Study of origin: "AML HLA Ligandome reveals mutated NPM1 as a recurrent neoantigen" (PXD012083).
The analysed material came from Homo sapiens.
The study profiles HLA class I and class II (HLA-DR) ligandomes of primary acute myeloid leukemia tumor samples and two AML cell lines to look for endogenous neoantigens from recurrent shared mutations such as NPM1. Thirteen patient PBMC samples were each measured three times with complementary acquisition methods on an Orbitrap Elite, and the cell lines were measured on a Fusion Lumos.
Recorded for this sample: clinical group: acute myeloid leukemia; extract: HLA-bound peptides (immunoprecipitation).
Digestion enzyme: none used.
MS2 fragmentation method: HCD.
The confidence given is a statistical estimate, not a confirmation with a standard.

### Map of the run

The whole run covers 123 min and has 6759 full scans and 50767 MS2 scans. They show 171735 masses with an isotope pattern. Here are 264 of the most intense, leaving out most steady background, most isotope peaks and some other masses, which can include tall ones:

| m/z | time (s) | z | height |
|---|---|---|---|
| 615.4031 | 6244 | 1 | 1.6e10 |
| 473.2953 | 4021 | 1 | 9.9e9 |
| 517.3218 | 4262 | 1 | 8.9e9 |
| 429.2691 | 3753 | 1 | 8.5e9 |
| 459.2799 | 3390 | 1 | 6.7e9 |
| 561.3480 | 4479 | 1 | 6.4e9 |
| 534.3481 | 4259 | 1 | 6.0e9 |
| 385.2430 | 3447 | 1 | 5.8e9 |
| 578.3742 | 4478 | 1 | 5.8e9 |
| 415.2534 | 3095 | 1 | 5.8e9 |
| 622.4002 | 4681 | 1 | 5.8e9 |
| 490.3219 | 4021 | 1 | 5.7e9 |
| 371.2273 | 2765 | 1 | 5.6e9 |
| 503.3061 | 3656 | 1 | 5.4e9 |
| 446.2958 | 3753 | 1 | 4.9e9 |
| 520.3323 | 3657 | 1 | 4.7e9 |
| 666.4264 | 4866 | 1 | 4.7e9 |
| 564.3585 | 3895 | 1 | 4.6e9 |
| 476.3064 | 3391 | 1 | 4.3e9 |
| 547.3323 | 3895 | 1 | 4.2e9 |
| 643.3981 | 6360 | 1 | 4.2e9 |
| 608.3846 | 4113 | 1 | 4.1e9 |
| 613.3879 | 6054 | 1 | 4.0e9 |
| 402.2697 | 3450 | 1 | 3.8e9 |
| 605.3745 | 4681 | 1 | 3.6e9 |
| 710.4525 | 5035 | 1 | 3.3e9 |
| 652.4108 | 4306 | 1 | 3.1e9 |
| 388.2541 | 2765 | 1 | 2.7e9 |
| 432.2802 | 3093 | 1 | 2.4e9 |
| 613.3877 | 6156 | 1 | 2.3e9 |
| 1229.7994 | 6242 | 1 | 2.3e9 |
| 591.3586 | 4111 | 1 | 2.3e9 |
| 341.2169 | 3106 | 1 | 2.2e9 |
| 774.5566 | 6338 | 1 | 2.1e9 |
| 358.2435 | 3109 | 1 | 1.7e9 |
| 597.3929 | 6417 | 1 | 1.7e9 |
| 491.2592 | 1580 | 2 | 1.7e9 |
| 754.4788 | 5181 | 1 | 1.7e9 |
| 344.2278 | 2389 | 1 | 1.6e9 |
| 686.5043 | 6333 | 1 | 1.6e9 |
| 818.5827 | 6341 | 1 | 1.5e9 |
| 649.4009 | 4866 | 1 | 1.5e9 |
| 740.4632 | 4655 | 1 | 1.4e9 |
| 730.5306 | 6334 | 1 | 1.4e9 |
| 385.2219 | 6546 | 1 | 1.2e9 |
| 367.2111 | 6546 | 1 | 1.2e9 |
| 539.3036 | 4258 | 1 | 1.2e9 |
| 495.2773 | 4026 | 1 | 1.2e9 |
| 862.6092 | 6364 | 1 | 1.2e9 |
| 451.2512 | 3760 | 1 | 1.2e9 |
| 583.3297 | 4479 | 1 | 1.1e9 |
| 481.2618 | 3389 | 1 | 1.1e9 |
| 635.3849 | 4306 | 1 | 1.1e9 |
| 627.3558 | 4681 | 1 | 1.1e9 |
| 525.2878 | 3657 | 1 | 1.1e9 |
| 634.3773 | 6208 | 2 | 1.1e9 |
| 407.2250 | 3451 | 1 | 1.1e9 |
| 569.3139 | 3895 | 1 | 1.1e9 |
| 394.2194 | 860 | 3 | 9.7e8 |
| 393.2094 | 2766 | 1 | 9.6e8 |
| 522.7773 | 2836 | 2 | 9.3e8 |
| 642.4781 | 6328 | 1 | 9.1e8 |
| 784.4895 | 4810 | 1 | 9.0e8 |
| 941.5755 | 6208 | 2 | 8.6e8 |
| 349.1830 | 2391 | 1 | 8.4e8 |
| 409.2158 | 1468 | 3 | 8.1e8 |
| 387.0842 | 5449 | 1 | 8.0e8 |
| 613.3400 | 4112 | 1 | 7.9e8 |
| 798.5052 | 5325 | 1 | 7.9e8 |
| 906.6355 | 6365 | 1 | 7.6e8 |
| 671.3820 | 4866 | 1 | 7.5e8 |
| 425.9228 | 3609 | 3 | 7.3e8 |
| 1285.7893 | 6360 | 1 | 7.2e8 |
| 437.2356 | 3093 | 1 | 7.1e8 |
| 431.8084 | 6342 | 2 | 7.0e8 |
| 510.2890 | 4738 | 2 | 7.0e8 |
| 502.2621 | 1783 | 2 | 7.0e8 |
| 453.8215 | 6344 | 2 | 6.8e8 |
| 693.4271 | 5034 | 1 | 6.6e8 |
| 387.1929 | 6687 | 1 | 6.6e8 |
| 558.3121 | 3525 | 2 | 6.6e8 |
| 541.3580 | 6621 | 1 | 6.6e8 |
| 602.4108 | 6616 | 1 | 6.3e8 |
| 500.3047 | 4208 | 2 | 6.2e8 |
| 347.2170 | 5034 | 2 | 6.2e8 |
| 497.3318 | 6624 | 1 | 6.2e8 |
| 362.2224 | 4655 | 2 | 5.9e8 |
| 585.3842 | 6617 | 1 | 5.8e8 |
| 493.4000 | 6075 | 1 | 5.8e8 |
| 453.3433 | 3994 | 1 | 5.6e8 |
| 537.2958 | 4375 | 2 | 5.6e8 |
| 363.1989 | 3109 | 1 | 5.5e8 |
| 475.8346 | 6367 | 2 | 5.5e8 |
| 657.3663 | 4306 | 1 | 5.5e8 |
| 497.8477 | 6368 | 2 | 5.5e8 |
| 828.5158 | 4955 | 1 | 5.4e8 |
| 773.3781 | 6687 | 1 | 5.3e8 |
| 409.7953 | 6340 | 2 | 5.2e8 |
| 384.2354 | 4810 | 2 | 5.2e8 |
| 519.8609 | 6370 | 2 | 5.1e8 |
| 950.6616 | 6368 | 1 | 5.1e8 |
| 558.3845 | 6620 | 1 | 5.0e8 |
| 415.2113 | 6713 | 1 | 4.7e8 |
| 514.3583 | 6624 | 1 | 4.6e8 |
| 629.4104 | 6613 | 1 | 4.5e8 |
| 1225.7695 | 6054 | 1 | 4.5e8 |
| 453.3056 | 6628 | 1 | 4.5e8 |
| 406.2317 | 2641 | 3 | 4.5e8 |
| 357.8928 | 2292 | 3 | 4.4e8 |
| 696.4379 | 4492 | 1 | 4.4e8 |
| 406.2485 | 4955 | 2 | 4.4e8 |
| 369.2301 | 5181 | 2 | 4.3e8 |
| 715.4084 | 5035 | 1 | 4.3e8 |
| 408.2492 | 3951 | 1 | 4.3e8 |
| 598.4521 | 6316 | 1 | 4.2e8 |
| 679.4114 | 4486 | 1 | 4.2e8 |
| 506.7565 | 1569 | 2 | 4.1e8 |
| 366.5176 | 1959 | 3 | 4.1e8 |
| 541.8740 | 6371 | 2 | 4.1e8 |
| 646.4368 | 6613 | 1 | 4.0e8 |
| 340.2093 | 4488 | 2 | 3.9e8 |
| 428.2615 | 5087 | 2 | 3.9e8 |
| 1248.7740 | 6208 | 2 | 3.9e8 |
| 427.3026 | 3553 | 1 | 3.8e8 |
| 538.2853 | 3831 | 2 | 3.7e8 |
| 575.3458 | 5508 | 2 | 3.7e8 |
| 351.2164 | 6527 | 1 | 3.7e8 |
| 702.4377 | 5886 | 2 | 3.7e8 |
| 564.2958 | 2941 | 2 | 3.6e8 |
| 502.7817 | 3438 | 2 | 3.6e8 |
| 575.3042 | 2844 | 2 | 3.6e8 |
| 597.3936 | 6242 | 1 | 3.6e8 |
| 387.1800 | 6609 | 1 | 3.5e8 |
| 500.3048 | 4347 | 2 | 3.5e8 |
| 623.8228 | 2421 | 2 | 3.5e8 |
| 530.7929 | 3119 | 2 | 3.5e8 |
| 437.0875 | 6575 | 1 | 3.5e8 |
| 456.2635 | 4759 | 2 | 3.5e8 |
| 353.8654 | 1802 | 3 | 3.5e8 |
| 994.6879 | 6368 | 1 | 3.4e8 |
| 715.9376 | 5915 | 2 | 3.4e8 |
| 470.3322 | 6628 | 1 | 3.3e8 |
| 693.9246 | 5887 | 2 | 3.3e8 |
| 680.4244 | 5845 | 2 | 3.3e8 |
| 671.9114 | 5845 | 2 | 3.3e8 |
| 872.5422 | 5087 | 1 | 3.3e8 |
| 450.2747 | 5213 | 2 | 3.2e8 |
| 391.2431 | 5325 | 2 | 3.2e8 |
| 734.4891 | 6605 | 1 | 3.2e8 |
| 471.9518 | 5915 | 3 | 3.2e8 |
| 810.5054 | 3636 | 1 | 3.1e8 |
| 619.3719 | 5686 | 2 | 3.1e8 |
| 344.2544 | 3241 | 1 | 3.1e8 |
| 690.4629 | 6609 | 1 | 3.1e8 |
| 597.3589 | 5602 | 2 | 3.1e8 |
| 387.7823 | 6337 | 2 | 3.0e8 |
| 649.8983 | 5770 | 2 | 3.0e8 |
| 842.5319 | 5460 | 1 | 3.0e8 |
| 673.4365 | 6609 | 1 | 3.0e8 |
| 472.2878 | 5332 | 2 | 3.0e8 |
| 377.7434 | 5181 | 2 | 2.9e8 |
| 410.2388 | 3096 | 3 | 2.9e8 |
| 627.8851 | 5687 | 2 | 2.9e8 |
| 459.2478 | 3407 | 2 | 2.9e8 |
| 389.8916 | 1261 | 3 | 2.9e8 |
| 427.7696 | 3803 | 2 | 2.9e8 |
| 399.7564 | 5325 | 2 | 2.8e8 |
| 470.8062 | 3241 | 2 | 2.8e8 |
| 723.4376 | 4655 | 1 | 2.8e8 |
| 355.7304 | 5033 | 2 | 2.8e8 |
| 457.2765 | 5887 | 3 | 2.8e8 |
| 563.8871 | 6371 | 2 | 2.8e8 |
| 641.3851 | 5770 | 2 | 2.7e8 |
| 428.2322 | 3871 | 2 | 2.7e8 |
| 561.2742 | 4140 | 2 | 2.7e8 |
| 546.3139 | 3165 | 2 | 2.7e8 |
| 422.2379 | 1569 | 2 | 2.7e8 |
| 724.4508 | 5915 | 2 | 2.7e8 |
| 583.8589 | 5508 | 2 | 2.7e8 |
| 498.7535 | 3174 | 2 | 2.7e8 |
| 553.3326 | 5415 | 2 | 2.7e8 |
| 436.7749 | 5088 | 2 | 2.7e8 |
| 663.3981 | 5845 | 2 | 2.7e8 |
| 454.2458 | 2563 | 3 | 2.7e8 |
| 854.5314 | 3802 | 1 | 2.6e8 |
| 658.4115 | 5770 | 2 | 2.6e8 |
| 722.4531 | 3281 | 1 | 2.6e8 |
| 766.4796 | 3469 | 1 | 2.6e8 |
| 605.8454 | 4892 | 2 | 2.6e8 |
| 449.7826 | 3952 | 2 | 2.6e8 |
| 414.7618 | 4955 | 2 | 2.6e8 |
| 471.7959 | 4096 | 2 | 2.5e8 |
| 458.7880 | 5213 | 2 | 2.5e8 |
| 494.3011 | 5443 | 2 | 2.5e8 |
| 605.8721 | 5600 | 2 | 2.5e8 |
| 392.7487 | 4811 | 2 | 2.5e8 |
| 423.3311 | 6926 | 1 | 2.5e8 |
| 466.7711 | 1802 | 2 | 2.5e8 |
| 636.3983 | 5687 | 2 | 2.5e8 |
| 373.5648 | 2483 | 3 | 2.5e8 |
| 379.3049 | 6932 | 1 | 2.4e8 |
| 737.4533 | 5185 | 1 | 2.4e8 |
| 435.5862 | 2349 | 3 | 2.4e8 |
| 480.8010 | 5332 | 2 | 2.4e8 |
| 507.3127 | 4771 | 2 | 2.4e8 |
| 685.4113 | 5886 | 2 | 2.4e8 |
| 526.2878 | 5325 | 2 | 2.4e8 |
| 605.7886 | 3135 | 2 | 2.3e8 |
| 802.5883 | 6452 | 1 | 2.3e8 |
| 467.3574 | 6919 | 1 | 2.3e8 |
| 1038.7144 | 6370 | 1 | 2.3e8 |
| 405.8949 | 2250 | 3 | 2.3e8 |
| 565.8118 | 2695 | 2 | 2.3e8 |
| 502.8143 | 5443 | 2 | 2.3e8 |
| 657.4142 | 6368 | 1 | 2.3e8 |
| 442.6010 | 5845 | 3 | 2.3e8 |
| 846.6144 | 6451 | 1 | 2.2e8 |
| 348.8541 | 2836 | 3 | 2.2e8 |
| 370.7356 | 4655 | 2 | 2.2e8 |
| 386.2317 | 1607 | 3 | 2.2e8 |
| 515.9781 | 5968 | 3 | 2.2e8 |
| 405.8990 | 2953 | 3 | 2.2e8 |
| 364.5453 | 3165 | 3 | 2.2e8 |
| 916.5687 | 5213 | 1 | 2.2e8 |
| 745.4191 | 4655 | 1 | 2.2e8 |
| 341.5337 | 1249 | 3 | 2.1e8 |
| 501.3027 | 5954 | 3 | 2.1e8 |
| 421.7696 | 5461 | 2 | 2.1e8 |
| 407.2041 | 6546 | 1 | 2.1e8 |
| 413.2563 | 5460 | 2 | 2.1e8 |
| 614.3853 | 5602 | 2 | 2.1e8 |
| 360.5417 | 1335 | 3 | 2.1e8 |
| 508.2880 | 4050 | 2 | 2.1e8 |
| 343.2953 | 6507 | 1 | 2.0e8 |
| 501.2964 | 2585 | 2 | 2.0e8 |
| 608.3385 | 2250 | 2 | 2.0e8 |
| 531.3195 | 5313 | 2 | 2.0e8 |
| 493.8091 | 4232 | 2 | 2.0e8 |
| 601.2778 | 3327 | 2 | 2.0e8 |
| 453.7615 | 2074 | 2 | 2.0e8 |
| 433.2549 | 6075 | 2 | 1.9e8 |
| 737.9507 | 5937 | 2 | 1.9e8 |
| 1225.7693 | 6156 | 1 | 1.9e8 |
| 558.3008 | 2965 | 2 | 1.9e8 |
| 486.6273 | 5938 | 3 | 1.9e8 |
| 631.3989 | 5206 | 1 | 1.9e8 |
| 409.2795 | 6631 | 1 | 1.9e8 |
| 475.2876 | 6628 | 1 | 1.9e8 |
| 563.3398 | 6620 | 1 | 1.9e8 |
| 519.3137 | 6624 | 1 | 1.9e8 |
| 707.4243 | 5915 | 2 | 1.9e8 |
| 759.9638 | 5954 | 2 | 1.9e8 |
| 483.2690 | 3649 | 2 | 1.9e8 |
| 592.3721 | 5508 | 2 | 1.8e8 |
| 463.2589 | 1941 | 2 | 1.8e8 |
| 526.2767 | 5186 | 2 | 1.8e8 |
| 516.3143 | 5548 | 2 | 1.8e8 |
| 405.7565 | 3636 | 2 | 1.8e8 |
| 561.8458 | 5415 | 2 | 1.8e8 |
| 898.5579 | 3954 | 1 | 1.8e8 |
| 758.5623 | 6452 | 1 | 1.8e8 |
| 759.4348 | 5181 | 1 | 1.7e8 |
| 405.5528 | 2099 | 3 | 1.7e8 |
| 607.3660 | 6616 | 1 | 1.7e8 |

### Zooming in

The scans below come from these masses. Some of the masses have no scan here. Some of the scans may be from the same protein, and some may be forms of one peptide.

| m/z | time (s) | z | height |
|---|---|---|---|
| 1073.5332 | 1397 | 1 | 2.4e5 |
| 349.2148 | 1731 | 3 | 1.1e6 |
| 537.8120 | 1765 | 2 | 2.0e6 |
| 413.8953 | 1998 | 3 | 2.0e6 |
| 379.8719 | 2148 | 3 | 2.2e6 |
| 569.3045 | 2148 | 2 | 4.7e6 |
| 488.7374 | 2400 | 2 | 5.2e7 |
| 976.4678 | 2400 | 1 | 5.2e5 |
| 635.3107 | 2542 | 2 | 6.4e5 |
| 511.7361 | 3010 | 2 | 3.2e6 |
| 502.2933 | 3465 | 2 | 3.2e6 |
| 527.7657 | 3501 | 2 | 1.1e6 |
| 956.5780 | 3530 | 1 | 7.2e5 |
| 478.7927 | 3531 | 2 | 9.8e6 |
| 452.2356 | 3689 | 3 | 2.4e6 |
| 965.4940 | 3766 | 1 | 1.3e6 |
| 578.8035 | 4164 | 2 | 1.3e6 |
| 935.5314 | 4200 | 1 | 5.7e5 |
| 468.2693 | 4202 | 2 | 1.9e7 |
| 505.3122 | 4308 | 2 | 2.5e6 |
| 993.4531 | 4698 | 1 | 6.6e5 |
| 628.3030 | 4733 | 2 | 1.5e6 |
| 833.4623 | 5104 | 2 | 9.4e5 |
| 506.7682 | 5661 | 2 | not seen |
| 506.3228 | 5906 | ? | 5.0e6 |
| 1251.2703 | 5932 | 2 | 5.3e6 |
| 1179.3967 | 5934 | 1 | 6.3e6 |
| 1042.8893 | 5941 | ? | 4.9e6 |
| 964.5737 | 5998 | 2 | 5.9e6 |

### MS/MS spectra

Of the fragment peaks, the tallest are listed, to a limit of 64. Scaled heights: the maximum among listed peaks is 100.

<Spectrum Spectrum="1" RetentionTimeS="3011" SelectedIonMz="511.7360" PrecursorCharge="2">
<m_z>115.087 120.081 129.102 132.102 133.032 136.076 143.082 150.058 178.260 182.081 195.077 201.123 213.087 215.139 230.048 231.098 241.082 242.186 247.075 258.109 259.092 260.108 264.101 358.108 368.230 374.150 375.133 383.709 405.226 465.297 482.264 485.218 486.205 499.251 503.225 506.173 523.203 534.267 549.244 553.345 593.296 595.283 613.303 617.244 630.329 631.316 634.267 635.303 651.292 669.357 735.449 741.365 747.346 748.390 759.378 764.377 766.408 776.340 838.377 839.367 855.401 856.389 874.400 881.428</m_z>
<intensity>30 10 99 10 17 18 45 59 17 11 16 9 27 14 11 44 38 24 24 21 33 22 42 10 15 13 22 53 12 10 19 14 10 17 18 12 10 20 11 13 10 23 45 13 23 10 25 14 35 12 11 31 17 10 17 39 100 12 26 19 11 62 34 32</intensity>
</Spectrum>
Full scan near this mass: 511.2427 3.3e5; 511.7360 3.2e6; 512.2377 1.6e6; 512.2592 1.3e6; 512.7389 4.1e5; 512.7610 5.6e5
Best hit: EELKMQNM (99%)
Protein: Protein regulator of cytokinesis 1 (PRC1, O43663)
Peak identities: {"856.39": "b(7)-NH3", "150.06": "y(1)", "613.30": "b(5)-H2O", "231.10": "a(2)", "264.10": "y(2)", "764.38": "y(6)", "241.08": "b(2)-H2O", "651.29": "y(5)", "259.09": "b(2)", "741.37": "b(6)-H2O", "634.27": "y(5)-NH3", "247.08": "y(2)-NH3", "375.13": "y(3)-NH3", "482.26": "b(4)-H2O", "503.23": "p-NH3 2+", "747.35": "y(6)-NH3", "759.38": "b(6)", "374.15": "y(3)-H2O", "506.17": "y(4)-NH3", "855.40": "b(7)-H2O", "523.20": "y(4)", "631.32": "b(5)"}

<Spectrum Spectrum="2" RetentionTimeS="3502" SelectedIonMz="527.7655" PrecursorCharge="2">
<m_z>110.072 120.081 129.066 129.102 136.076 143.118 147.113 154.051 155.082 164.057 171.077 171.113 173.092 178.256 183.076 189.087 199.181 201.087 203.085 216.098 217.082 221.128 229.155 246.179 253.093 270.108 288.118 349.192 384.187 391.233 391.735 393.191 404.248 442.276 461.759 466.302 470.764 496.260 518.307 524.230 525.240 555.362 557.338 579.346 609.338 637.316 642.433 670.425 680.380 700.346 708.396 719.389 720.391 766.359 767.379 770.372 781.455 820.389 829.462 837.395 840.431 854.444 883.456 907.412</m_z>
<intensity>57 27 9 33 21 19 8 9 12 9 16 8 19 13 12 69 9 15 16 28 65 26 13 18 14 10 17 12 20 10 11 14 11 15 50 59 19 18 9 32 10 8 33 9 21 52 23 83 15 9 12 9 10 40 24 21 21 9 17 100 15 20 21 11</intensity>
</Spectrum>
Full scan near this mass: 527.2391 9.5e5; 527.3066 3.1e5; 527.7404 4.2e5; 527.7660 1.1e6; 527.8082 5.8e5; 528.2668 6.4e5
Best hit: EASSALFMAK (99%)
Protein: General transcription factor IIF subunit 1 (GTF2F1, P35269)
Peak identities: {"129.10": "y(1)-H2O", "120.08": "F immonium", "609.34": "y(5)", "854.44": "y(8)", "173.09": "a(2)", "496.26": "y(4)", "288.12": "b(3)", "201.09": "b(2)", "680.38": "y(6)", "349.19": "y(3)", "183.08": "b(2)-H2O", "270.11": "b(3)-H2O", "147.11": "y(1)"}
Likely interfering peptide: SEAELMRSM, charge 2, m/z 527.24; its peaks: b(2) 217.08, y(3) 393.19, y(4) 524.23, y(5) 637.32, y(6) 766.36, y(7) 837.40

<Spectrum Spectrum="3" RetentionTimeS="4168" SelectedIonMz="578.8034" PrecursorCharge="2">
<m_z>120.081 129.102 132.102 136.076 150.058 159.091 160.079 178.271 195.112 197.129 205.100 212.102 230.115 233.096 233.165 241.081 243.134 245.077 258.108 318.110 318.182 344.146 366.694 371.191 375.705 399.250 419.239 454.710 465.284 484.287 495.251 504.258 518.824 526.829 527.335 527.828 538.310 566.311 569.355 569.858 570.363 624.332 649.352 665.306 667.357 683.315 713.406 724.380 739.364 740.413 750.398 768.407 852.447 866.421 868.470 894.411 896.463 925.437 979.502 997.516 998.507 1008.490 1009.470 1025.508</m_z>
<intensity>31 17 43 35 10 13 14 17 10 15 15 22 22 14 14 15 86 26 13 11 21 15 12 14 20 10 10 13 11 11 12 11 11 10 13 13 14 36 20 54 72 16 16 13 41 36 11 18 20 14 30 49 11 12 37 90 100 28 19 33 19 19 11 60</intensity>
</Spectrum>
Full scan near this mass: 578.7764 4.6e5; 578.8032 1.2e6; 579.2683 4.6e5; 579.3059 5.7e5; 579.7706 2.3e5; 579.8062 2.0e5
Best hit: YRVFTTQEL (95%)
Protein: Activator of 90 kDa heat shock protein ATPase homolog 1 (AHSA1, O95433)
Peak identities: {"896.46": "b(7)", "243.13": "y(2)-H2O", "1025.51": "b(8)", "768.41": "b(6)", "132.10": "y(1)", "667.36": "b(5)", "868.47": "a(7)", "566.31": "b(4)", "136.08": "Y immonium", "997.52": "a(8)", "120.08": "F immonium", "750.40": "b(6)-H2O", "375.71": "b(6)-H2O 2+", "1008.49": "b(8)-NH3", "649.35": "b(5)-H2O", "371.19": "y(3)-H2O", "740.41": "a(6)", "504.26": "b(8)-H2O 2+", "419.24": "b(3)"}

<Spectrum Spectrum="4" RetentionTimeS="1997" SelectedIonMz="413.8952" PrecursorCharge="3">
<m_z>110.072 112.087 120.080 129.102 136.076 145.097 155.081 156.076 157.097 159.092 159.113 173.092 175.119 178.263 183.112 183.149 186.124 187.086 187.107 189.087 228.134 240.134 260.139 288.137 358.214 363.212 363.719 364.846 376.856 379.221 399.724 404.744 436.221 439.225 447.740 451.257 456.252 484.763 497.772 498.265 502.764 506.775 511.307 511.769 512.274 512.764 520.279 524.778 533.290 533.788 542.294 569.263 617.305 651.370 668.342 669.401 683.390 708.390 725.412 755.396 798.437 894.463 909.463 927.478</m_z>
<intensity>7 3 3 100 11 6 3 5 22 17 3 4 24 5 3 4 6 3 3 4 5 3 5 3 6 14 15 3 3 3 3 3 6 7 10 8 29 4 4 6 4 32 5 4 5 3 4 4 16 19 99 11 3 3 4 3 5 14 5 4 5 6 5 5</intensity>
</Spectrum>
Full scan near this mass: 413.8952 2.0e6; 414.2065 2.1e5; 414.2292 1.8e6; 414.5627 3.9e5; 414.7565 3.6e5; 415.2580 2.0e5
Best hit: GVATWGTVHRR (99%)
Protein: Transient receptor potential cation channel subfamily M member 2 (TRPM2, O94759)
Peak identities: {"129.10": "a(2)", "542.29": "y(9) 2+", "506.78": "y(8) 2+", "456.25": "y(7) 2+", "175.12": "y(1)", "157.10": "b(2)", "159.09": "W immonium", "708.39": "y(6)-NH3", "363.21": "y(6) 2+", "447.74": "y(7)-NH3 2+", "451.26": "y(3)-NH3", "110.07": "H immonium", "894.46": "y(7)-NH3", "498.27": "y(8)-NH3 2+", "145.10": "internal-AT-CO", "909.46": "b(9)", "725.41": "y(6)", "260.14": "internal-TW-CO", "228.13": "b(3)", "173.09": "internal-AT", "497.77": "y(8)-H2O 2+", "112.09": "R-NH3 immonium", "288.14": "internal-TW", "651.37": "y(5)-NH3", "155.08": "internal-AT-H2O"}

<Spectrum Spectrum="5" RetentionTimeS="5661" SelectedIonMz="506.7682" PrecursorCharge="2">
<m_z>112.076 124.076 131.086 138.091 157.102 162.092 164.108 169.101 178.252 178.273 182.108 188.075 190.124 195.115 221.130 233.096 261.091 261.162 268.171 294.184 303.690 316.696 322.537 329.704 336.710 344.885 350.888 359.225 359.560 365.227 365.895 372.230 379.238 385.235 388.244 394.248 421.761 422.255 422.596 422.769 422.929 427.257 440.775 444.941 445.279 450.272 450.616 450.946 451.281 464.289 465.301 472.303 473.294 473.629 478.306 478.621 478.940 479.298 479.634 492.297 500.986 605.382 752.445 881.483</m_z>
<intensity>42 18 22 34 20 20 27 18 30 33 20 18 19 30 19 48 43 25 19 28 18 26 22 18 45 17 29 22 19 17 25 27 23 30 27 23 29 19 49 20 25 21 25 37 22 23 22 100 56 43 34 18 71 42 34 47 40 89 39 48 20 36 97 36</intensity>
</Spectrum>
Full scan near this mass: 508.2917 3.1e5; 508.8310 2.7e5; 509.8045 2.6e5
Best hit: MEFLARVF (90%)
Protein: Necdin (NDN, Q99608)
Peak identities: {"752.45": "y(6)", "492.30": "y(4)", "233.10": "a(2)", "261.09": "b(2)", "881.48": "y(7)", "605.38": "y(5)"}

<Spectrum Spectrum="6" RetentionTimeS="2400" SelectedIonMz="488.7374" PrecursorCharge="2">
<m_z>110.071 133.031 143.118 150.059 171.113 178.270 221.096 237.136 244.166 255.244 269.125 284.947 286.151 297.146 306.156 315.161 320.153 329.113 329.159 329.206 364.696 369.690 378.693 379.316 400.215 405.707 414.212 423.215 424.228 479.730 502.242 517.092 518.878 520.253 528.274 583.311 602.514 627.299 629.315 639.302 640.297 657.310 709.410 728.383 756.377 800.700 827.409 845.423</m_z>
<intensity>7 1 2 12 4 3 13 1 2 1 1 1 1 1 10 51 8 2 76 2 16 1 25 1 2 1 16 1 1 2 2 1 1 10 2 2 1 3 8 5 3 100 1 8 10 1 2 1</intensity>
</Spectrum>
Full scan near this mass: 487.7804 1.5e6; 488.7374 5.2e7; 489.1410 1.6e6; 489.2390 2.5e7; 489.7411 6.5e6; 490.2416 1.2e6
Best hit: ERFSHVAM (98%)
Protein: CCR4-NOT transcription complex subunit 9 (CNOT9, Q92600)
Peak identities: {"657.31": "b(5)", "329.16": "b(5) 2+", "378.69": "b(6) 2+", "414.21": "b(7) 2+", "221.10": "y(2)", "150.06": "y(1)", "520.25": "b(4)", "756.38": "b(6)", "629.32": "a(5)", "320.15": "b(5)-H2O 2+", "728.38": "a(6)", "110.07": "H immonium", "639.30": "b(5)-H2O", "171.11": "internal-VA", "143.12": "internal-VA-CO", "479.73": "p-H2O 2+", "502.24": "b(4)-H2O", "827.41": "b(7)", "369.69": "b(6)-H2O 2+", "286.15": "b(2)", "269.13": "b(2)-NH3", "237.14": "internal-HV"}

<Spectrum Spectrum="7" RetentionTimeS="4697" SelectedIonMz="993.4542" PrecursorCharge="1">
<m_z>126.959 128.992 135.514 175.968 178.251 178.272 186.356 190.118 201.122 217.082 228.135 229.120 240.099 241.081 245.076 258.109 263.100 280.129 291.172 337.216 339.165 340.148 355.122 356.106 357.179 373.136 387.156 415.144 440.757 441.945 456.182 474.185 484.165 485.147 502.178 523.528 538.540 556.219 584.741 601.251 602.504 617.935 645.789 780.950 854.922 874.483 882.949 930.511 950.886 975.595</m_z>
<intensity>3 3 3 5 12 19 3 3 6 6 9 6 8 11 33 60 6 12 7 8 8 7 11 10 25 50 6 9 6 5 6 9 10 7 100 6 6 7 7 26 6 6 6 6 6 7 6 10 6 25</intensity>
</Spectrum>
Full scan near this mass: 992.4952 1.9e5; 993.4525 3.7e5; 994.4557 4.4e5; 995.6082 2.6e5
Best hit: DEQEVINF (98%)
Protein: CCR4-NOT transcription complex subunit 9 (CNOT9, Q92600)
Peak identities: {"502.18": "b(4)", "373.14": "b(3)", "245.08": "b(2)", "601.25": "b(5)", "357.18": "internal-QEV", "280.13": "y(2)", "484.17": "b(4)-H2O", "474.19": "a(4)", "339.17": "internal-QEV-H2O", "485.15": "b(4)-NH3", "217.08": "a(2)"}

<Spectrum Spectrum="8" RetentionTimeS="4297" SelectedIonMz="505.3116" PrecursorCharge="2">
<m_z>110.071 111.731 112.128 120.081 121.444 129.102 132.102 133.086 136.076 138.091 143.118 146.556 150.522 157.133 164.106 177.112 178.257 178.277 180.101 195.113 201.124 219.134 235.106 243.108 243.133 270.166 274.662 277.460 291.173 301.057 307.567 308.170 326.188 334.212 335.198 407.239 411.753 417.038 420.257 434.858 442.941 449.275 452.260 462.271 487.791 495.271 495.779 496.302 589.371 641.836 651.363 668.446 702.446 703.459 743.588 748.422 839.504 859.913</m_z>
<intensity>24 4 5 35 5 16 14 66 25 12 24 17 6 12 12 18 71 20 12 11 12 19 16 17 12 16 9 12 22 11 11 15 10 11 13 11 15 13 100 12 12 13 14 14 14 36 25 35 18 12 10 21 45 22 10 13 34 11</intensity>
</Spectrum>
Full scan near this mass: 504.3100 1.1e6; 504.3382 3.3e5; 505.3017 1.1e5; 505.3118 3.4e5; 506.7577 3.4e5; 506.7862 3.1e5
Best hit: GLHLRLTSL (85%)
Protein: Necdin (NDN, Q99608)
Peak identities: {"420.26": "y(7) 2+", "702.45": "y(6)", "496.30": "p-H2O 2+", "839.50": "y(7)", "143.12": "a(2)", "110.07": "H immonium", "219.13": "y(2)", "589.37": "y(5)", "308.17": "b(3)", "132.10": "y(1)", "201.12": "y(2)-H2O"}

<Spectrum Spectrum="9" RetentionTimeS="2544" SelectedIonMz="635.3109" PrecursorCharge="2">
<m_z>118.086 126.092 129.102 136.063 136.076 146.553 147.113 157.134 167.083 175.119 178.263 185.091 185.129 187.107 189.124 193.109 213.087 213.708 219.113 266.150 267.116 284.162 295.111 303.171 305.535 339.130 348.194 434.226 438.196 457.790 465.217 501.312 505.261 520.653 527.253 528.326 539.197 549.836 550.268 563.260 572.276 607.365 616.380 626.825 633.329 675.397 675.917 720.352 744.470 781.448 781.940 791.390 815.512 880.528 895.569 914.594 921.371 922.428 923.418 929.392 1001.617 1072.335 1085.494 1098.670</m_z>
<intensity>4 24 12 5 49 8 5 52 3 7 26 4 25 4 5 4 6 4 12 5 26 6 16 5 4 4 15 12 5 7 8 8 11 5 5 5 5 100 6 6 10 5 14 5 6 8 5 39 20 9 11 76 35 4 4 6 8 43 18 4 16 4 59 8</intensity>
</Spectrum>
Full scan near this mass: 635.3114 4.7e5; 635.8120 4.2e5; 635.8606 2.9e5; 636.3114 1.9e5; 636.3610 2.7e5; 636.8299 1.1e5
Best hit: AIYMASQASAEK (99%)
Protein: Transcription initiation factor IIB (GTF2B, Q00403)
Peak identities: {"791.39": "y(8)", "1085.49": "y(10)", "157.13": "a(2)", "136.08": "Y immonium", "922.43": "y(9)", "720.35": "y(7)", "267.12": "internal-YM-CO", "185.13": "b(2)", "923.42": "b(9)", "295.11": "internal-YM", "348.19": "b(3)", "434.23": "y(4)", "129.10": "y(1)-H2O", "505.26": "y(5)", "550.27": "b(5)", "633.33": "y(6)", "147.11": "y(1)"}

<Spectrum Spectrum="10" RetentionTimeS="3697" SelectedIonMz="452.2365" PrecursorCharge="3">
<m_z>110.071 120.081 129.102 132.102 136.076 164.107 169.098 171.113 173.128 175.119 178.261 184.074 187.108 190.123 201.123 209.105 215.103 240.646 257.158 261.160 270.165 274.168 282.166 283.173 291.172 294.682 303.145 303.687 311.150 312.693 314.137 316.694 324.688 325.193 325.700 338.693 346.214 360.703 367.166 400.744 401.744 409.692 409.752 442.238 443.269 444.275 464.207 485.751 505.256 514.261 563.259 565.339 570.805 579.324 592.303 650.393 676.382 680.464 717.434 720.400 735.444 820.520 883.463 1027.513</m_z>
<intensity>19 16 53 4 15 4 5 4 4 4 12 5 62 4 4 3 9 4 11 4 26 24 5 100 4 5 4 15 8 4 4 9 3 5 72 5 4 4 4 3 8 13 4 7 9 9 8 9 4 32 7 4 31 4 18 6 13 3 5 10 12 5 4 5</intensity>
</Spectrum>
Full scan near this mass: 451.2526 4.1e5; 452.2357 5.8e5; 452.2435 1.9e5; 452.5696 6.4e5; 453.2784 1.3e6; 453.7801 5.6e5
Best hit: DVIGSYKKWCR (99%)
Protein: Necdin (NDN, Q99608)
Peak identities: {"187.11": "a(2)", "514.26": "y(8) 2+", "570.81": "y(9) 2+", "592.30": "y(4)", "136.08": "Y immonium", "720.40": "y(5)", "485.75": "y(7) 2+", "215.10": "b(2)", "464.21": "y(3)", "442.24": "y(6) 2+", "1027.51": "y(8)", "360.70": "y(5) 2+", "505.26": "y(8)-H2O 2+", "883.46": "y(6)", "175.12": "y(1)"}

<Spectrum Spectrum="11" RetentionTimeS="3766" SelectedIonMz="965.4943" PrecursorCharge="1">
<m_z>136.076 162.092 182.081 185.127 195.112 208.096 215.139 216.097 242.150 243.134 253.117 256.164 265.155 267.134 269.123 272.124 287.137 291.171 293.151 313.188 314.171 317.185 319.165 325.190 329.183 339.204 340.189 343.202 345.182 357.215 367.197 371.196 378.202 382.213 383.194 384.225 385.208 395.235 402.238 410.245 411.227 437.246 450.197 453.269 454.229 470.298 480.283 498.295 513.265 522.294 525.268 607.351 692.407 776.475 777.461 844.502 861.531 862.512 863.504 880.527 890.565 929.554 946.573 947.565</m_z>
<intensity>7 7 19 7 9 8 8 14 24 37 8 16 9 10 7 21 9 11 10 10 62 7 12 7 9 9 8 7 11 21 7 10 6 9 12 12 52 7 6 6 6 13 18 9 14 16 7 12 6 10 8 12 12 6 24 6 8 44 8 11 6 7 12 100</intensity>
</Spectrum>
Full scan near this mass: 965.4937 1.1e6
Best hit: LEAALQSAY (90%)
Protein: Tetratricopeptide repeat protein 7A (TTC7A, Q9ULT0)
Peak identities: {"314.17": "b(3)", "385.21": "b(4)", "243.13": "b(2)", "272.12": "internal-EAA", "357.22": "a(4)", "182.08": "y(1)", "450.20": "y(4)-H2O", "256.16": "internal-AAL", "470.30": "a(5)", "498.30": "b(5)", "384.23": "internal-AALQ", "313.19": "internal-ALQ", "329.18": "internal-LQS", "287.14": "internal-QSA", "215.14": "a(2)", "253.12": "y(2)", "136.08": "Y immonium", "480.28": "b(5)-H2O", "367.20": "b(4)-H2O", "269.12": "internal-QSA-H2O"}

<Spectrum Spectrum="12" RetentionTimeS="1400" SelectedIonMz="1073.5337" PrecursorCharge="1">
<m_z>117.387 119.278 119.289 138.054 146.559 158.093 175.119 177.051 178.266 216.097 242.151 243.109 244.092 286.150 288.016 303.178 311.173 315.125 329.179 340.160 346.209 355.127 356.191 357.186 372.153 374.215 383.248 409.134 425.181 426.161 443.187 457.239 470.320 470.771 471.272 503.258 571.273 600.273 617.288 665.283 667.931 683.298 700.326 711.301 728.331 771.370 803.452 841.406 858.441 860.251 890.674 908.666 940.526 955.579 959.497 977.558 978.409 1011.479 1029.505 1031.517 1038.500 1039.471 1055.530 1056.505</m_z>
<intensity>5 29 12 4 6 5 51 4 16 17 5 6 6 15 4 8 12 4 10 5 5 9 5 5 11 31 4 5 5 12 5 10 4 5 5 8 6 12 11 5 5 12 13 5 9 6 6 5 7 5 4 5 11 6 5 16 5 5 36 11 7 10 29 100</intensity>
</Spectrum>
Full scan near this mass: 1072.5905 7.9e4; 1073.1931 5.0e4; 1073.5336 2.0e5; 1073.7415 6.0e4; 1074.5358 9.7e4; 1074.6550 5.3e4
Best hit: NTIQNEAQR (99%)
Protein: Centrosomal protein 15 (CEP15, Q9HBI5)
Peak identities: {"1056.51": "p-NH3", "175.12": "y(1)", "374.22": "y(3)", "1055.53": "p-H2O", "216.10": "b(2)", "700.33": "b(6)", "683.30": "b(6)-NH3", "600.27": "y(5)-NH3", "372.15": "internal-QNE", "617.29": "y(5)", "457.24": "b(4)", "329.18": "b(3)", "728.33": "y(6)-NH3", "503.26": "y(4)", "303.18": "y(2)", "858.44": "y(7)", "771.37": "b(7)", "244.09": "internal-NE", "571.27": "b(5)", "243.11": "internal-QN", "443.19": "internal-QNEA", "841.41": "y(7)-NH3", "959.50": "y(8)", "356.19": "internal-IQN", "242.15": "internal-IQ"}

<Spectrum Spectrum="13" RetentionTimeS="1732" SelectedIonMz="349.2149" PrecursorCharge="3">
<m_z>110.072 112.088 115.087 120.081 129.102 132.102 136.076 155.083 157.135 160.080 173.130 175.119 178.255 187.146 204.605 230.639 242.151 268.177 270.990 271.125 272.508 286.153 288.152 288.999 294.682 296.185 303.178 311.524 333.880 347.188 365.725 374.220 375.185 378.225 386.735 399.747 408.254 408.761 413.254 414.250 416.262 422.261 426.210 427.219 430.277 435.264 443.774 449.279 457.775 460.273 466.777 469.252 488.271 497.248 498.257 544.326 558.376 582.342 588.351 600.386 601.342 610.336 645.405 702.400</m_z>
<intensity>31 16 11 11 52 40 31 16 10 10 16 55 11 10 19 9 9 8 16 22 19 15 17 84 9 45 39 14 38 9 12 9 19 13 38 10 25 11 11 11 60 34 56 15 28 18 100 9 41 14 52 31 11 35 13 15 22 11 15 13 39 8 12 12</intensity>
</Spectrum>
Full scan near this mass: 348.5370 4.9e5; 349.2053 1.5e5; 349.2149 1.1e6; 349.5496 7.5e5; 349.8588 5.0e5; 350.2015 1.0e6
Best hit: MRSLKRAAL (99%)
Protein: tRNA (guanine(37)-N(1))-methyltransferase (TRMT5, Q32P41)
Peak identities: {"457.78": "b(8) 2+", "132.10": "y(1)", "386.74": "b(6) 2+", "422.26": "b(7) 2+", "430.28": "y(4)", "558.38": "y(5)", "271.13": "b(2)-NH3", "375.19": "b(3)", "288.15": "b(2)", "112.09": "R-NH3 immonium", "460.27": "a(4)", "378.23": "b(6)-NH3 2+", "413.25": "y(4)-NH3", "488.27": "b(4)", "347.19": "a(3)", "449.28": "y(8)-NH3 2+"}

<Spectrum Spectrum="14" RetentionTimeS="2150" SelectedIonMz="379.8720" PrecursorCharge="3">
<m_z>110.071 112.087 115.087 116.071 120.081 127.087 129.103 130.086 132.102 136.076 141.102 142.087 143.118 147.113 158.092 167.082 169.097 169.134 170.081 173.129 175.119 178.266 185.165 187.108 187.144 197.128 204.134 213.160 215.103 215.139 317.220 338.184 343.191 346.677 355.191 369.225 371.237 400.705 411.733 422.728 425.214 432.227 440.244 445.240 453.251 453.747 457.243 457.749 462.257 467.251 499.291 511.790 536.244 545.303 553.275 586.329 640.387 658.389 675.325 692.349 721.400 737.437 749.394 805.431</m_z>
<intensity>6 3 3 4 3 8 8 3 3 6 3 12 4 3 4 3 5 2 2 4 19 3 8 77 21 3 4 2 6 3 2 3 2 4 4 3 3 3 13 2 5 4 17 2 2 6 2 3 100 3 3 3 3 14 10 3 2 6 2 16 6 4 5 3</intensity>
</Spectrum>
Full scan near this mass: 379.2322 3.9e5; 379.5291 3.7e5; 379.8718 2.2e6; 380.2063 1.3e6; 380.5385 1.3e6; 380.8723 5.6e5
Best hit: DVTIRQSYR (99%)
Protein: Transcription initiation factor IIB (GTF2B, Q00403)
Peak identities: {"462.26": "y(7) 2+", "187.11": "a(2)", "187.14": "internal-TI-CO", "175.12": "y(1)", "692.35": "y(5)-NH3", "411.73": "y(6) 2+", "553.28": "y(4)", "453.75": "y(7)-NH3 2+", "136.08": "Y immonium", "215.10": "b(2)", "425.21": "y(3)", "158.09": "y(1)-NH3", "355.19": "y(5) 2+", "346.68": "y(5)-NH3 2+", "197.13": "internal-TI-H2O", "511.79": "y(8) 2+", "112.09": "R-NH3 immonium", "215.14": "internal-TI", "536.24": "y(4)-NH3", "338.18": "y(2)", "805.43": "y(6)-NH3", "453.25": "y(7)-H2O 2+"}

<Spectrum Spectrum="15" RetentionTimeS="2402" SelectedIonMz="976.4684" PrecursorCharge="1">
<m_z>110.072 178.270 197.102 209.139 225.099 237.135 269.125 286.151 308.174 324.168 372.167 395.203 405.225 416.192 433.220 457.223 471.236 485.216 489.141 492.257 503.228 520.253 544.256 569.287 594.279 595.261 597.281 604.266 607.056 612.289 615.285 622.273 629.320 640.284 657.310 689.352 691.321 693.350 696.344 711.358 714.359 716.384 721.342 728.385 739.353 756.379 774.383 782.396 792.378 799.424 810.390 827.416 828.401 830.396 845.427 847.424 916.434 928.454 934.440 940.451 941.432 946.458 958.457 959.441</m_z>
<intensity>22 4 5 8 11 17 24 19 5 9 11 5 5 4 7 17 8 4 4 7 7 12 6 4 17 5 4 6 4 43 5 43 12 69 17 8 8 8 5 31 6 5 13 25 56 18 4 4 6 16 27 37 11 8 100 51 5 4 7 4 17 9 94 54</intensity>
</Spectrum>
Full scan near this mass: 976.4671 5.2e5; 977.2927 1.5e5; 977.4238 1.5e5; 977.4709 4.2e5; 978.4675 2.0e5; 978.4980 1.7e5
Same neutral mass as scan 6, at another charge and at about the same time. Shared peaks include that scan's b(2), b(4), b(5), b(6) and b(7).
Best hit: ERFSHVAM (99%)
Protein: CCR4-NOT transcription complex subunit 9 (CNOT9, Q92600)
Peak identities: {"958.46": "p-H2O", "640.28": "b(5)-NH3", "739.35": "b(6)-NH3", "959.44": "p-NH3", "847.42": "y(7)", "827.42": "b(7)", "810.39": "b(7)-NH3", "728.39": "a(6)", "110.07": "H immonium", "286.15": "b(2)", "756.38": "b(6)", "237.14": "internal-HV", "657.31": "b(5)", "457.22": "y(4)", "799.42": "a(7)", "520.25": "b(4)", "629.32": "a(5)", "225.10": "internal-SH", "372.17": "internal-FSH", "324.17": "internal-SHV", "471.24": "internal-FSHV", "209.14": "internal-HV-CO", "691.32": "y(6)", "830.40": "y(7)-NH3", "503.23": "b(4)-NH3", "492.26": "a(4)", "433.22": "b(3)", "544.26": "y(5)", "395.20": "internal-SHVA", "308.17": "internal-HVA", "405.23": "a(3)", "197.10": "internal-SH-CO"}

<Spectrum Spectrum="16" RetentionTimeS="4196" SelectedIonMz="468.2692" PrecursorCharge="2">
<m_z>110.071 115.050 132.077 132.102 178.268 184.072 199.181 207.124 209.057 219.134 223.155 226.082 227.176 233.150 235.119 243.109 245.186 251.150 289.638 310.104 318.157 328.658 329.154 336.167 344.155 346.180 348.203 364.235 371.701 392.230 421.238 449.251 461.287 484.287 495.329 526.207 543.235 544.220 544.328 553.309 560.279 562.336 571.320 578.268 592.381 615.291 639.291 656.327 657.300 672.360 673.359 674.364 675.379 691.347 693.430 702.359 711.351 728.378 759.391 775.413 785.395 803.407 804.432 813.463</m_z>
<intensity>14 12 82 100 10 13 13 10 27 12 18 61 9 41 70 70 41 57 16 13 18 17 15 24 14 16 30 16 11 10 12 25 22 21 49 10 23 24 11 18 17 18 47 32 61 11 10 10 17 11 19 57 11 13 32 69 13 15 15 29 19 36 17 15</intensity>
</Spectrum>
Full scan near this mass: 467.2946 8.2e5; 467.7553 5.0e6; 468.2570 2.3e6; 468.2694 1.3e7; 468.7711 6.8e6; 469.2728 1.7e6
Best hit: NQTPHLLL (99%)
Protein: Cytoskeleton-associated protein 2 (CKAP2, Q8WWK9)
Peak identities: {"132.10": "y(1)", "243.11": "b(2)", "226.08": "b(2)-NH3", "592.38": "y(5)", "495.33": "y(4)", "245.19": "y(2)", "578.27": "b(5)", "693.43": "y(6)", "348.20": "internal-PHL", "449.25": "internal-TPHL", "336.17": "internal-TPH", "461.29": "internal-PHLL", "318.16": "internal-TPH-H2O", "804.43": "b(7)", "289.64": "b(5) 2+", "364.24": "internal-HLL", "346.18": "b(6) 2+", "344.16": "b(3)", "110.07": "H immonium", "691.35": "b(6)", "227.18": "y(2)-H2O"}

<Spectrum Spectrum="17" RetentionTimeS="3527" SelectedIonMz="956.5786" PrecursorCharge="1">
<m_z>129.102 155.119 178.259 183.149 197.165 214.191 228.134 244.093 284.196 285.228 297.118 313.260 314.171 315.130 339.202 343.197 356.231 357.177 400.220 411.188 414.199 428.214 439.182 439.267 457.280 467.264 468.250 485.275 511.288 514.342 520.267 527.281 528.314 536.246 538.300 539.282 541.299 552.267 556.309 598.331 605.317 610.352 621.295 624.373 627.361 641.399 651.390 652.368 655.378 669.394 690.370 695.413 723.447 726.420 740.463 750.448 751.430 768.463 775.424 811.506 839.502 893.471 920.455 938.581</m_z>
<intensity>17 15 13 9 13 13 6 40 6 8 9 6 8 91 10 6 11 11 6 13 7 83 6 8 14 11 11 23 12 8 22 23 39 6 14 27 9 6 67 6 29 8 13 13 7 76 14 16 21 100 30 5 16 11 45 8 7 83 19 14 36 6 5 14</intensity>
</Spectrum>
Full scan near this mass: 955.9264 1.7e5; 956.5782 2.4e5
Best hit: KINEAIVAV (95%)
Protein: RNA transcription, translation and transport factor protein (RTRAF, Q9Y224)
Peak identities: {"669.39": "b(6)", "315.13": "internal-NEA", "428.21": "internal-INEA", "768.46": "b(7)", "641.40": "a(6)", "556.31": "b(5)", "528.31": "a(5)", "839.50": "b(8)", "539.28": "b(5)-NH3", "485.28": "b(4)", "652.37": "b(6)-NH3", "538.30": "b(5)-H2O", "811.51": "a(8)", "457.28": "a(4)", "651.39": "b(6)-H2O", "214.19": "a(2)", "357.18": "internal-INE", "468.25": "b(4)-NH3", "356.23": "b(3)", "467.26": "b(4)-H2O", "297.12": "internal-NEA-H2O", "314.17": "internal-EAI", "750.45": "b(7)-H2O", "751.43": "b(7)-NH3", "284.20": "internal-AIV"}

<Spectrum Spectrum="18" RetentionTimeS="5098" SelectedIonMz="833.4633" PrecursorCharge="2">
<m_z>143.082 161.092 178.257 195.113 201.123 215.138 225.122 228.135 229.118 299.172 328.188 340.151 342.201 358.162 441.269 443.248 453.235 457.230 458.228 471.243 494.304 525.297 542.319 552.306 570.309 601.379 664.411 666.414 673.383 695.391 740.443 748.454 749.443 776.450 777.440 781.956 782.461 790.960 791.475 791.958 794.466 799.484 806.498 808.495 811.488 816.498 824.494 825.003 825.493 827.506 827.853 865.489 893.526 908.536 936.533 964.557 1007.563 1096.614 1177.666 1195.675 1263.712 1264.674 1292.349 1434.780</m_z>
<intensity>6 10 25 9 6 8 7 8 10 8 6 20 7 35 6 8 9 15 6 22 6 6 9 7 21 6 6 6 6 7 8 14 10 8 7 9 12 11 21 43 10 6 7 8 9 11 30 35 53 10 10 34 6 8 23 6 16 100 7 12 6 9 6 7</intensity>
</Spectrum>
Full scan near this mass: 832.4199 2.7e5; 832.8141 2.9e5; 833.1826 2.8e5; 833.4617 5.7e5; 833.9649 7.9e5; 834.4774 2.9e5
Best hit: ELDLVPGRSPISVAAAA (90%)
Protein: Transcription initiation factor IIB (GTF2B, Q00403)
Peak identities: {"1096.61": "y(12)", "358.16": "b(3)", "471.24": "b(4)", "570.31": "b(5)", "340.15": "b(3)-H2O", "1195.68": "y(13)", "161.09": "y(2)", "1264.67": "b(12)", "453.24": "b(4)-H2O", "542.32": "a(5)", "443.25": "a(4)", "215.14": "a(2)", "1177.67": "b(11)", "342.20": "internal-LDL", "552.31": "b(5)-H2O", "1434.78": "b(14)", "225.12": "b(2)-H2O", "143.08": "y(2)-H2O", "328.19": "internal-DLV", "441.27": "internal-LDLV", "673.38": "b(13)-H2O 2+"}

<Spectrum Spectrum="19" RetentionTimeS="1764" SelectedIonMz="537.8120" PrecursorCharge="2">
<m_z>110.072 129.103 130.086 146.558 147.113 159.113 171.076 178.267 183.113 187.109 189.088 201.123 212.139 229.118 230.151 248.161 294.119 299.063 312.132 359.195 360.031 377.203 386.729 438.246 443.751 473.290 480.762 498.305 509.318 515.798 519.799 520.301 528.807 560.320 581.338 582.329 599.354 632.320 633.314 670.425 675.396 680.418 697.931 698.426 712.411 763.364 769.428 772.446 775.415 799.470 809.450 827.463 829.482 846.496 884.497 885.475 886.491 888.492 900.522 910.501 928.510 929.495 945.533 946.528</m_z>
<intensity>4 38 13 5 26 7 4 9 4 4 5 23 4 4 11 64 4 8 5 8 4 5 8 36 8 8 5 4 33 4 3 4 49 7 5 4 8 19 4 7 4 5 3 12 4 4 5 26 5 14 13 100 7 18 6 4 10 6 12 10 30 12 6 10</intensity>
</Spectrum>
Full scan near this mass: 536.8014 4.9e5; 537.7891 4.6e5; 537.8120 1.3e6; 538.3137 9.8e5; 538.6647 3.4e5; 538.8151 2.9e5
Best hit: EVLRTVETK (99%)
Protein: Tetratricopeptide repeat protein 7A (TTC7A, Q9ULT0)
Peak identities: {"827.46": "b(7)", "248.16": "y(2)", "528.81": "p-H2O 2+", "129.10": "y(1)-H2O", "928.51": "b(8)", "147.11": "y(1)", "201.12": "a(2)", "799.47": "a(7)", "809.45": "b(7)-H2O", "130.09": "y(1)-NH3", "698.43": "b(6)", "230.15": "y(2)-H2O", "910.50": "b(8)-H2O", "599.35": "b(5)", "473.29": "y(8) 2+", "359.20": "y(3)-H2O", "670.43": "a(6)", "829.48": "y(7)-NH3", "581.34": "b(5)-H2O", "377.20": "y(3)", "229.12": "b(2)", "582.33": "b(5)-NH3", "498.31": "b(4)"}

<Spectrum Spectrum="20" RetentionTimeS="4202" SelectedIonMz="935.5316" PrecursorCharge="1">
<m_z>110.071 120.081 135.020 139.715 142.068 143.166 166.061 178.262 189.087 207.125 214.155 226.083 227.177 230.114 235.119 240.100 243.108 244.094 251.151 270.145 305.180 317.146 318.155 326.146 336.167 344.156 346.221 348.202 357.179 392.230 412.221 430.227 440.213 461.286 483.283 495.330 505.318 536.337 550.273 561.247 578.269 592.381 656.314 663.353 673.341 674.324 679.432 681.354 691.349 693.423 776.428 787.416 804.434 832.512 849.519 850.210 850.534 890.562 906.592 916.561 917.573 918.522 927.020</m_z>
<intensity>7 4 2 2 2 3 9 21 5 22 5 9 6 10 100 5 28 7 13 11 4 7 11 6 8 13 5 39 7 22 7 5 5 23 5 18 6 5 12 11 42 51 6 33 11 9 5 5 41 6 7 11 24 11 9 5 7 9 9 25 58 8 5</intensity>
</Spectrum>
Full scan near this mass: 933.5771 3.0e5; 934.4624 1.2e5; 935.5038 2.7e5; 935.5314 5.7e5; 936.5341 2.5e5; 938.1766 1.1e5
Same neutral mass as scan 16, in a different charge state and at about the same time. Recurring here: scan 16's b(2), b(3), b(5), b(6), b(7), y(4), y(5) and y(6).
Best hit: NQTPHLLL (99%)
Protein: Cytoskeleton-associated protein 2 (CKAP2, Q8WWK9)
Peak identities: {"592.38": "y(5)", "578.27": "b(5)", "691.35": "b(6)", "348.20": "internal-PHL", "663.35": "a(6)", "243.11": "b(2)", "804.43": "b(7)", "461.29": "internal-PHLL", "495.33": "y(4)", "344.16": "b(3)", "550.27": "a(5)", "673.34": "b(6)-H2O", "561.25": "b(5)-NH3", "787.42": "b(7)-NH3", "318.16": "internal-TPH-H2O", "674.32": "b(6)-NH3", "336.17": "internal-TPH", "110.07": "H immonium", "227.18": "y(2)-H2O", "693.42": "y(6)"}

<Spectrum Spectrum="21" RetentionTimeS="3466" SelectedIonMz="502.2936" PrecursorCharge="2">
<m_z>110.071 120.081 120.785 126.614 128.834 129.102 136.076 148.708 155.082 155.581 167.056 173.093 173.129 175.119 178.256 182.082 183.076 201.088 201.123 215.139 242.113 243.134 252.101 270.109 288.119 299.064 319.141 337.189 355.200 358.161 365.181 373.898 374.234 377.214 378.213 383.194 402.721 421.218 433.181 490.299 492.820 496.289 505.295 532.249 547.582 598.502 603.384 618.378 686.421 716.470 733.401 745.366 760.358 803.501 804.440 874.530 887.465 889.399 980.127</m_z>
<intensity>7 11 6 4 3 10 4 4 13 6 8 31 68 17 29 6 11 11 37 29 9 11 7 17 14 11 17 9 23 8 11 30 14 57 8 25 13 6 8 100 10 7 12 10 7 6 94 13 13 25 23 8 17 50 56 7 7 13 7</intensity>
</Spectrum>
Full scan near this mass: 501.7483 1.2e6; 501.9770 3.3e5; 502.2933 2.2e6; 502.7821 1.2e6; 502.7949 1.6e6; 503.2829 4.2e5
Best hit: EASLLITTR (99%)
Protein: NACHT, LRR and PYD domains-containing protein 3 (NLRP3, Q96P20)
Peak identities: {"490.30": "y(4)", "603.38": "y(5)", "377.21": "y(3)", "803.50": "y(7)", "173.09": "a(2)", "215.14": "internal-IT", "716.47": "y(6)", "383.19": "b(4)-H2O", "270.11": "b(3)-H2O", "175.12": "y(1)", "288.12": "b(3)", "183.08": "b(2)-H2O", "201.09": "b(2)", "874.53": "y(8)"}
Likely interfering peptide: SLADIMAKR, charge 2, m/z 502.78; its peaks: b(2) 201.12, y(4) 505.30, y(5) 618.38, y(6) 733.40, y(7) 804.44

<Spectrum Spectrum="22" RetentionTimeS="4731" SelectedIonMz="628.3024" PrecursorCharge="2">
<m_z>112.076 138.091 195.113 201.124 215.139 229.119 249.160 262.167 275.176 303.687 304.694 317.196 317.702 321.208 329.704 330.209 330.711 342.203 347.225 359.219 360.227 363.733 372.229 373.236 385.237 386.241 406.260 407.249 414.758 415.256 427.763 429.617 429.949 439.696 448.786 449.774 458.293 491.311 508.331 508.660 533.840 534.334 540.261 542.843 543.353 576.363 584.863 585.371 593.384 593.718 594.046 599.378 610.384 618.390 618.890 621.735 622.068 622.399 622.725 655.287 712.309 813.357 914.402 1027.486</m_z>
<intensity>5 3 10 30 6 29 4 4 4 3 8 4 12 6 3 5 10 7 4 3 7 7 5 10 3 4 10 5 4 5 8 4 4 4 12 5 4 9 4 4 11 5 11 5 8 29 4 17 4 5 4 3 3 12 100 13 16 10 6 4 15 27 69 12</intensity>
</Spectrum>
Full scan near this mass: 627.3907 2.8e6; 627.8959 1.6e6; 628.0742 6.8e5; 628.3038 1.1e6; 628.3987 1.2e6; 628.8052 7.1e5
Best hit: DLITTGDFMSR (99%)
Protein: Transcription initiation factor IIB (GTF2B, Q00403)
Peak identities: {"914.40": "y(8)", "201.12": "a(2)", "229.12": "b(2)", "813.36": "y(7)", "712.31": "y(6)", "1027.49": "y(9)", "540.26": "y(4)", "342.20": "b(3)", "655.29": "y(5)"}

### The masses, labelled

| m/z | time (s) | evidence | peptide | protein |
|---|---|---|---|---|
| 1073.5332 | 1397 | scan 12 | NTIQNEAQR | CEP15 |
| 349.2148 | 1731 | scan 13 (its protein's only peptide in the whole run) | MRSLKRAAL | TRMT5 (rests on one peptide) |
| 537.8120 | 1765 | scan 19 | EVLRTVETK | TTC7A |
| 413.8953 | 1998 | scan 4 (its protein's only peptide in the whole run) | GVATWGTVHRR | TRPM2 (rests on one peptide) |
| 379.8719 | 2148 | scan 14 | DVTIRQSYR | GTF2B |
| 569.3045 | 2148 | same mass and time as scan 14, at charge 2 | DVTIRQSYR | GTF2B |
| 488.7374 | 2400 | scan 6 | ERFSHVAM | CNOT9 |
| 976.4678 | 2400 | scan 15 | ERFSHVAM | CNOT9 |
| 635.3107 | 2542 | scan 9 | AIYMASQASAEK | GTF2B |
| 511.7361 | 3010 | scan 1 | EELKMQNM | PRC1 |
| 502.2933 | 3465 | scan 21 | EASLLITTR | NLRP3 |
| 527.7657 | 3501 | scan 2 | EASSALFMAK | GTF2F1 |
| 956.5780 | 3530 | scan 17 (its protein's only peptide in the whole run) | KINEAIVAV | RTRAF (rests on one peptide) |
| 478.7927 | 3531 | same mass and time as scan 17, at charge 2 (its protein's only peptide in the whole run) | KINEAIVAV | RTRAF (rests on one peptide) |
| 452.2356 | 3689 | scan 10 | DVIGSYKKWCR | NDN |
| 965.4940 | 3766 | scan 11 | LEAALQSAY | TTC7A |
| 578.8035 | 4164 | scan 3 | YRVFTTQEL | AHSA1 |
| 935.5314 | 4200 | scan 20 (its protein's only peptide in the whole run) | NQTPHLLL | CKAP2 (rests on one peptide) |
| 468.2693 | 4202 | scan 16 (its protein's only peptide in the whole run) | NQTPHLLL | CKAP2 (rests on one peptide) |
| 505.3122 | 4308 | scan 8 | GLHLRLTSL | NDN |
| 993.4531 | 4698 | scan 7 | DEQEVINF | CNOT9 |
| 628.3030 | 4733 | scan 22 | DLITTGDFMSR | GTF2B |
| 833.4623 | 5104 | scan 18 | ELDLVPGRSPISVAAAA | GTF2B |
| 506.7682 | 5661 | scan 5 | MEFLARVF | NDN |
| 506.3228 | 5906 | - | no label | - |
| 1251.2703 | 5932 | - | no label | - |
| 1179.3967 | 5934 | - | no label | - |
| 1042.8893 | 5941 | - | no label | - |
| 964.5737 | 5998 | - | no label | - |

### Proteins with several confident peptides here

- Scans 5, 8 and 10: 3 peptides of Necdin (NDN, Q99608). These scans cover residues 127-137, 152-160 and 276-283 of its 321 residues.
- Scans 6, 7 and 15: 2 peptides of CCR4-NOT transcription complex subunit 9 (CNOT9, Q92600). These scans cover residues 150-157 and 204-211 of its 299 residues.
- Scans 9, 14, 18 and 22: 4 peptides of Transcription initiation factor IIB (GTF2B, Q00403). These scans cover residues 207-217, 241-268 and 282-290 of its 316 residues.
- Scans 11 and 19: 2 peptides of Tetratricopeptide repeat protein 7A (TTC7A, Q9ULT0). These scans cover residues 240-248 and 266-274 of its 858 residues.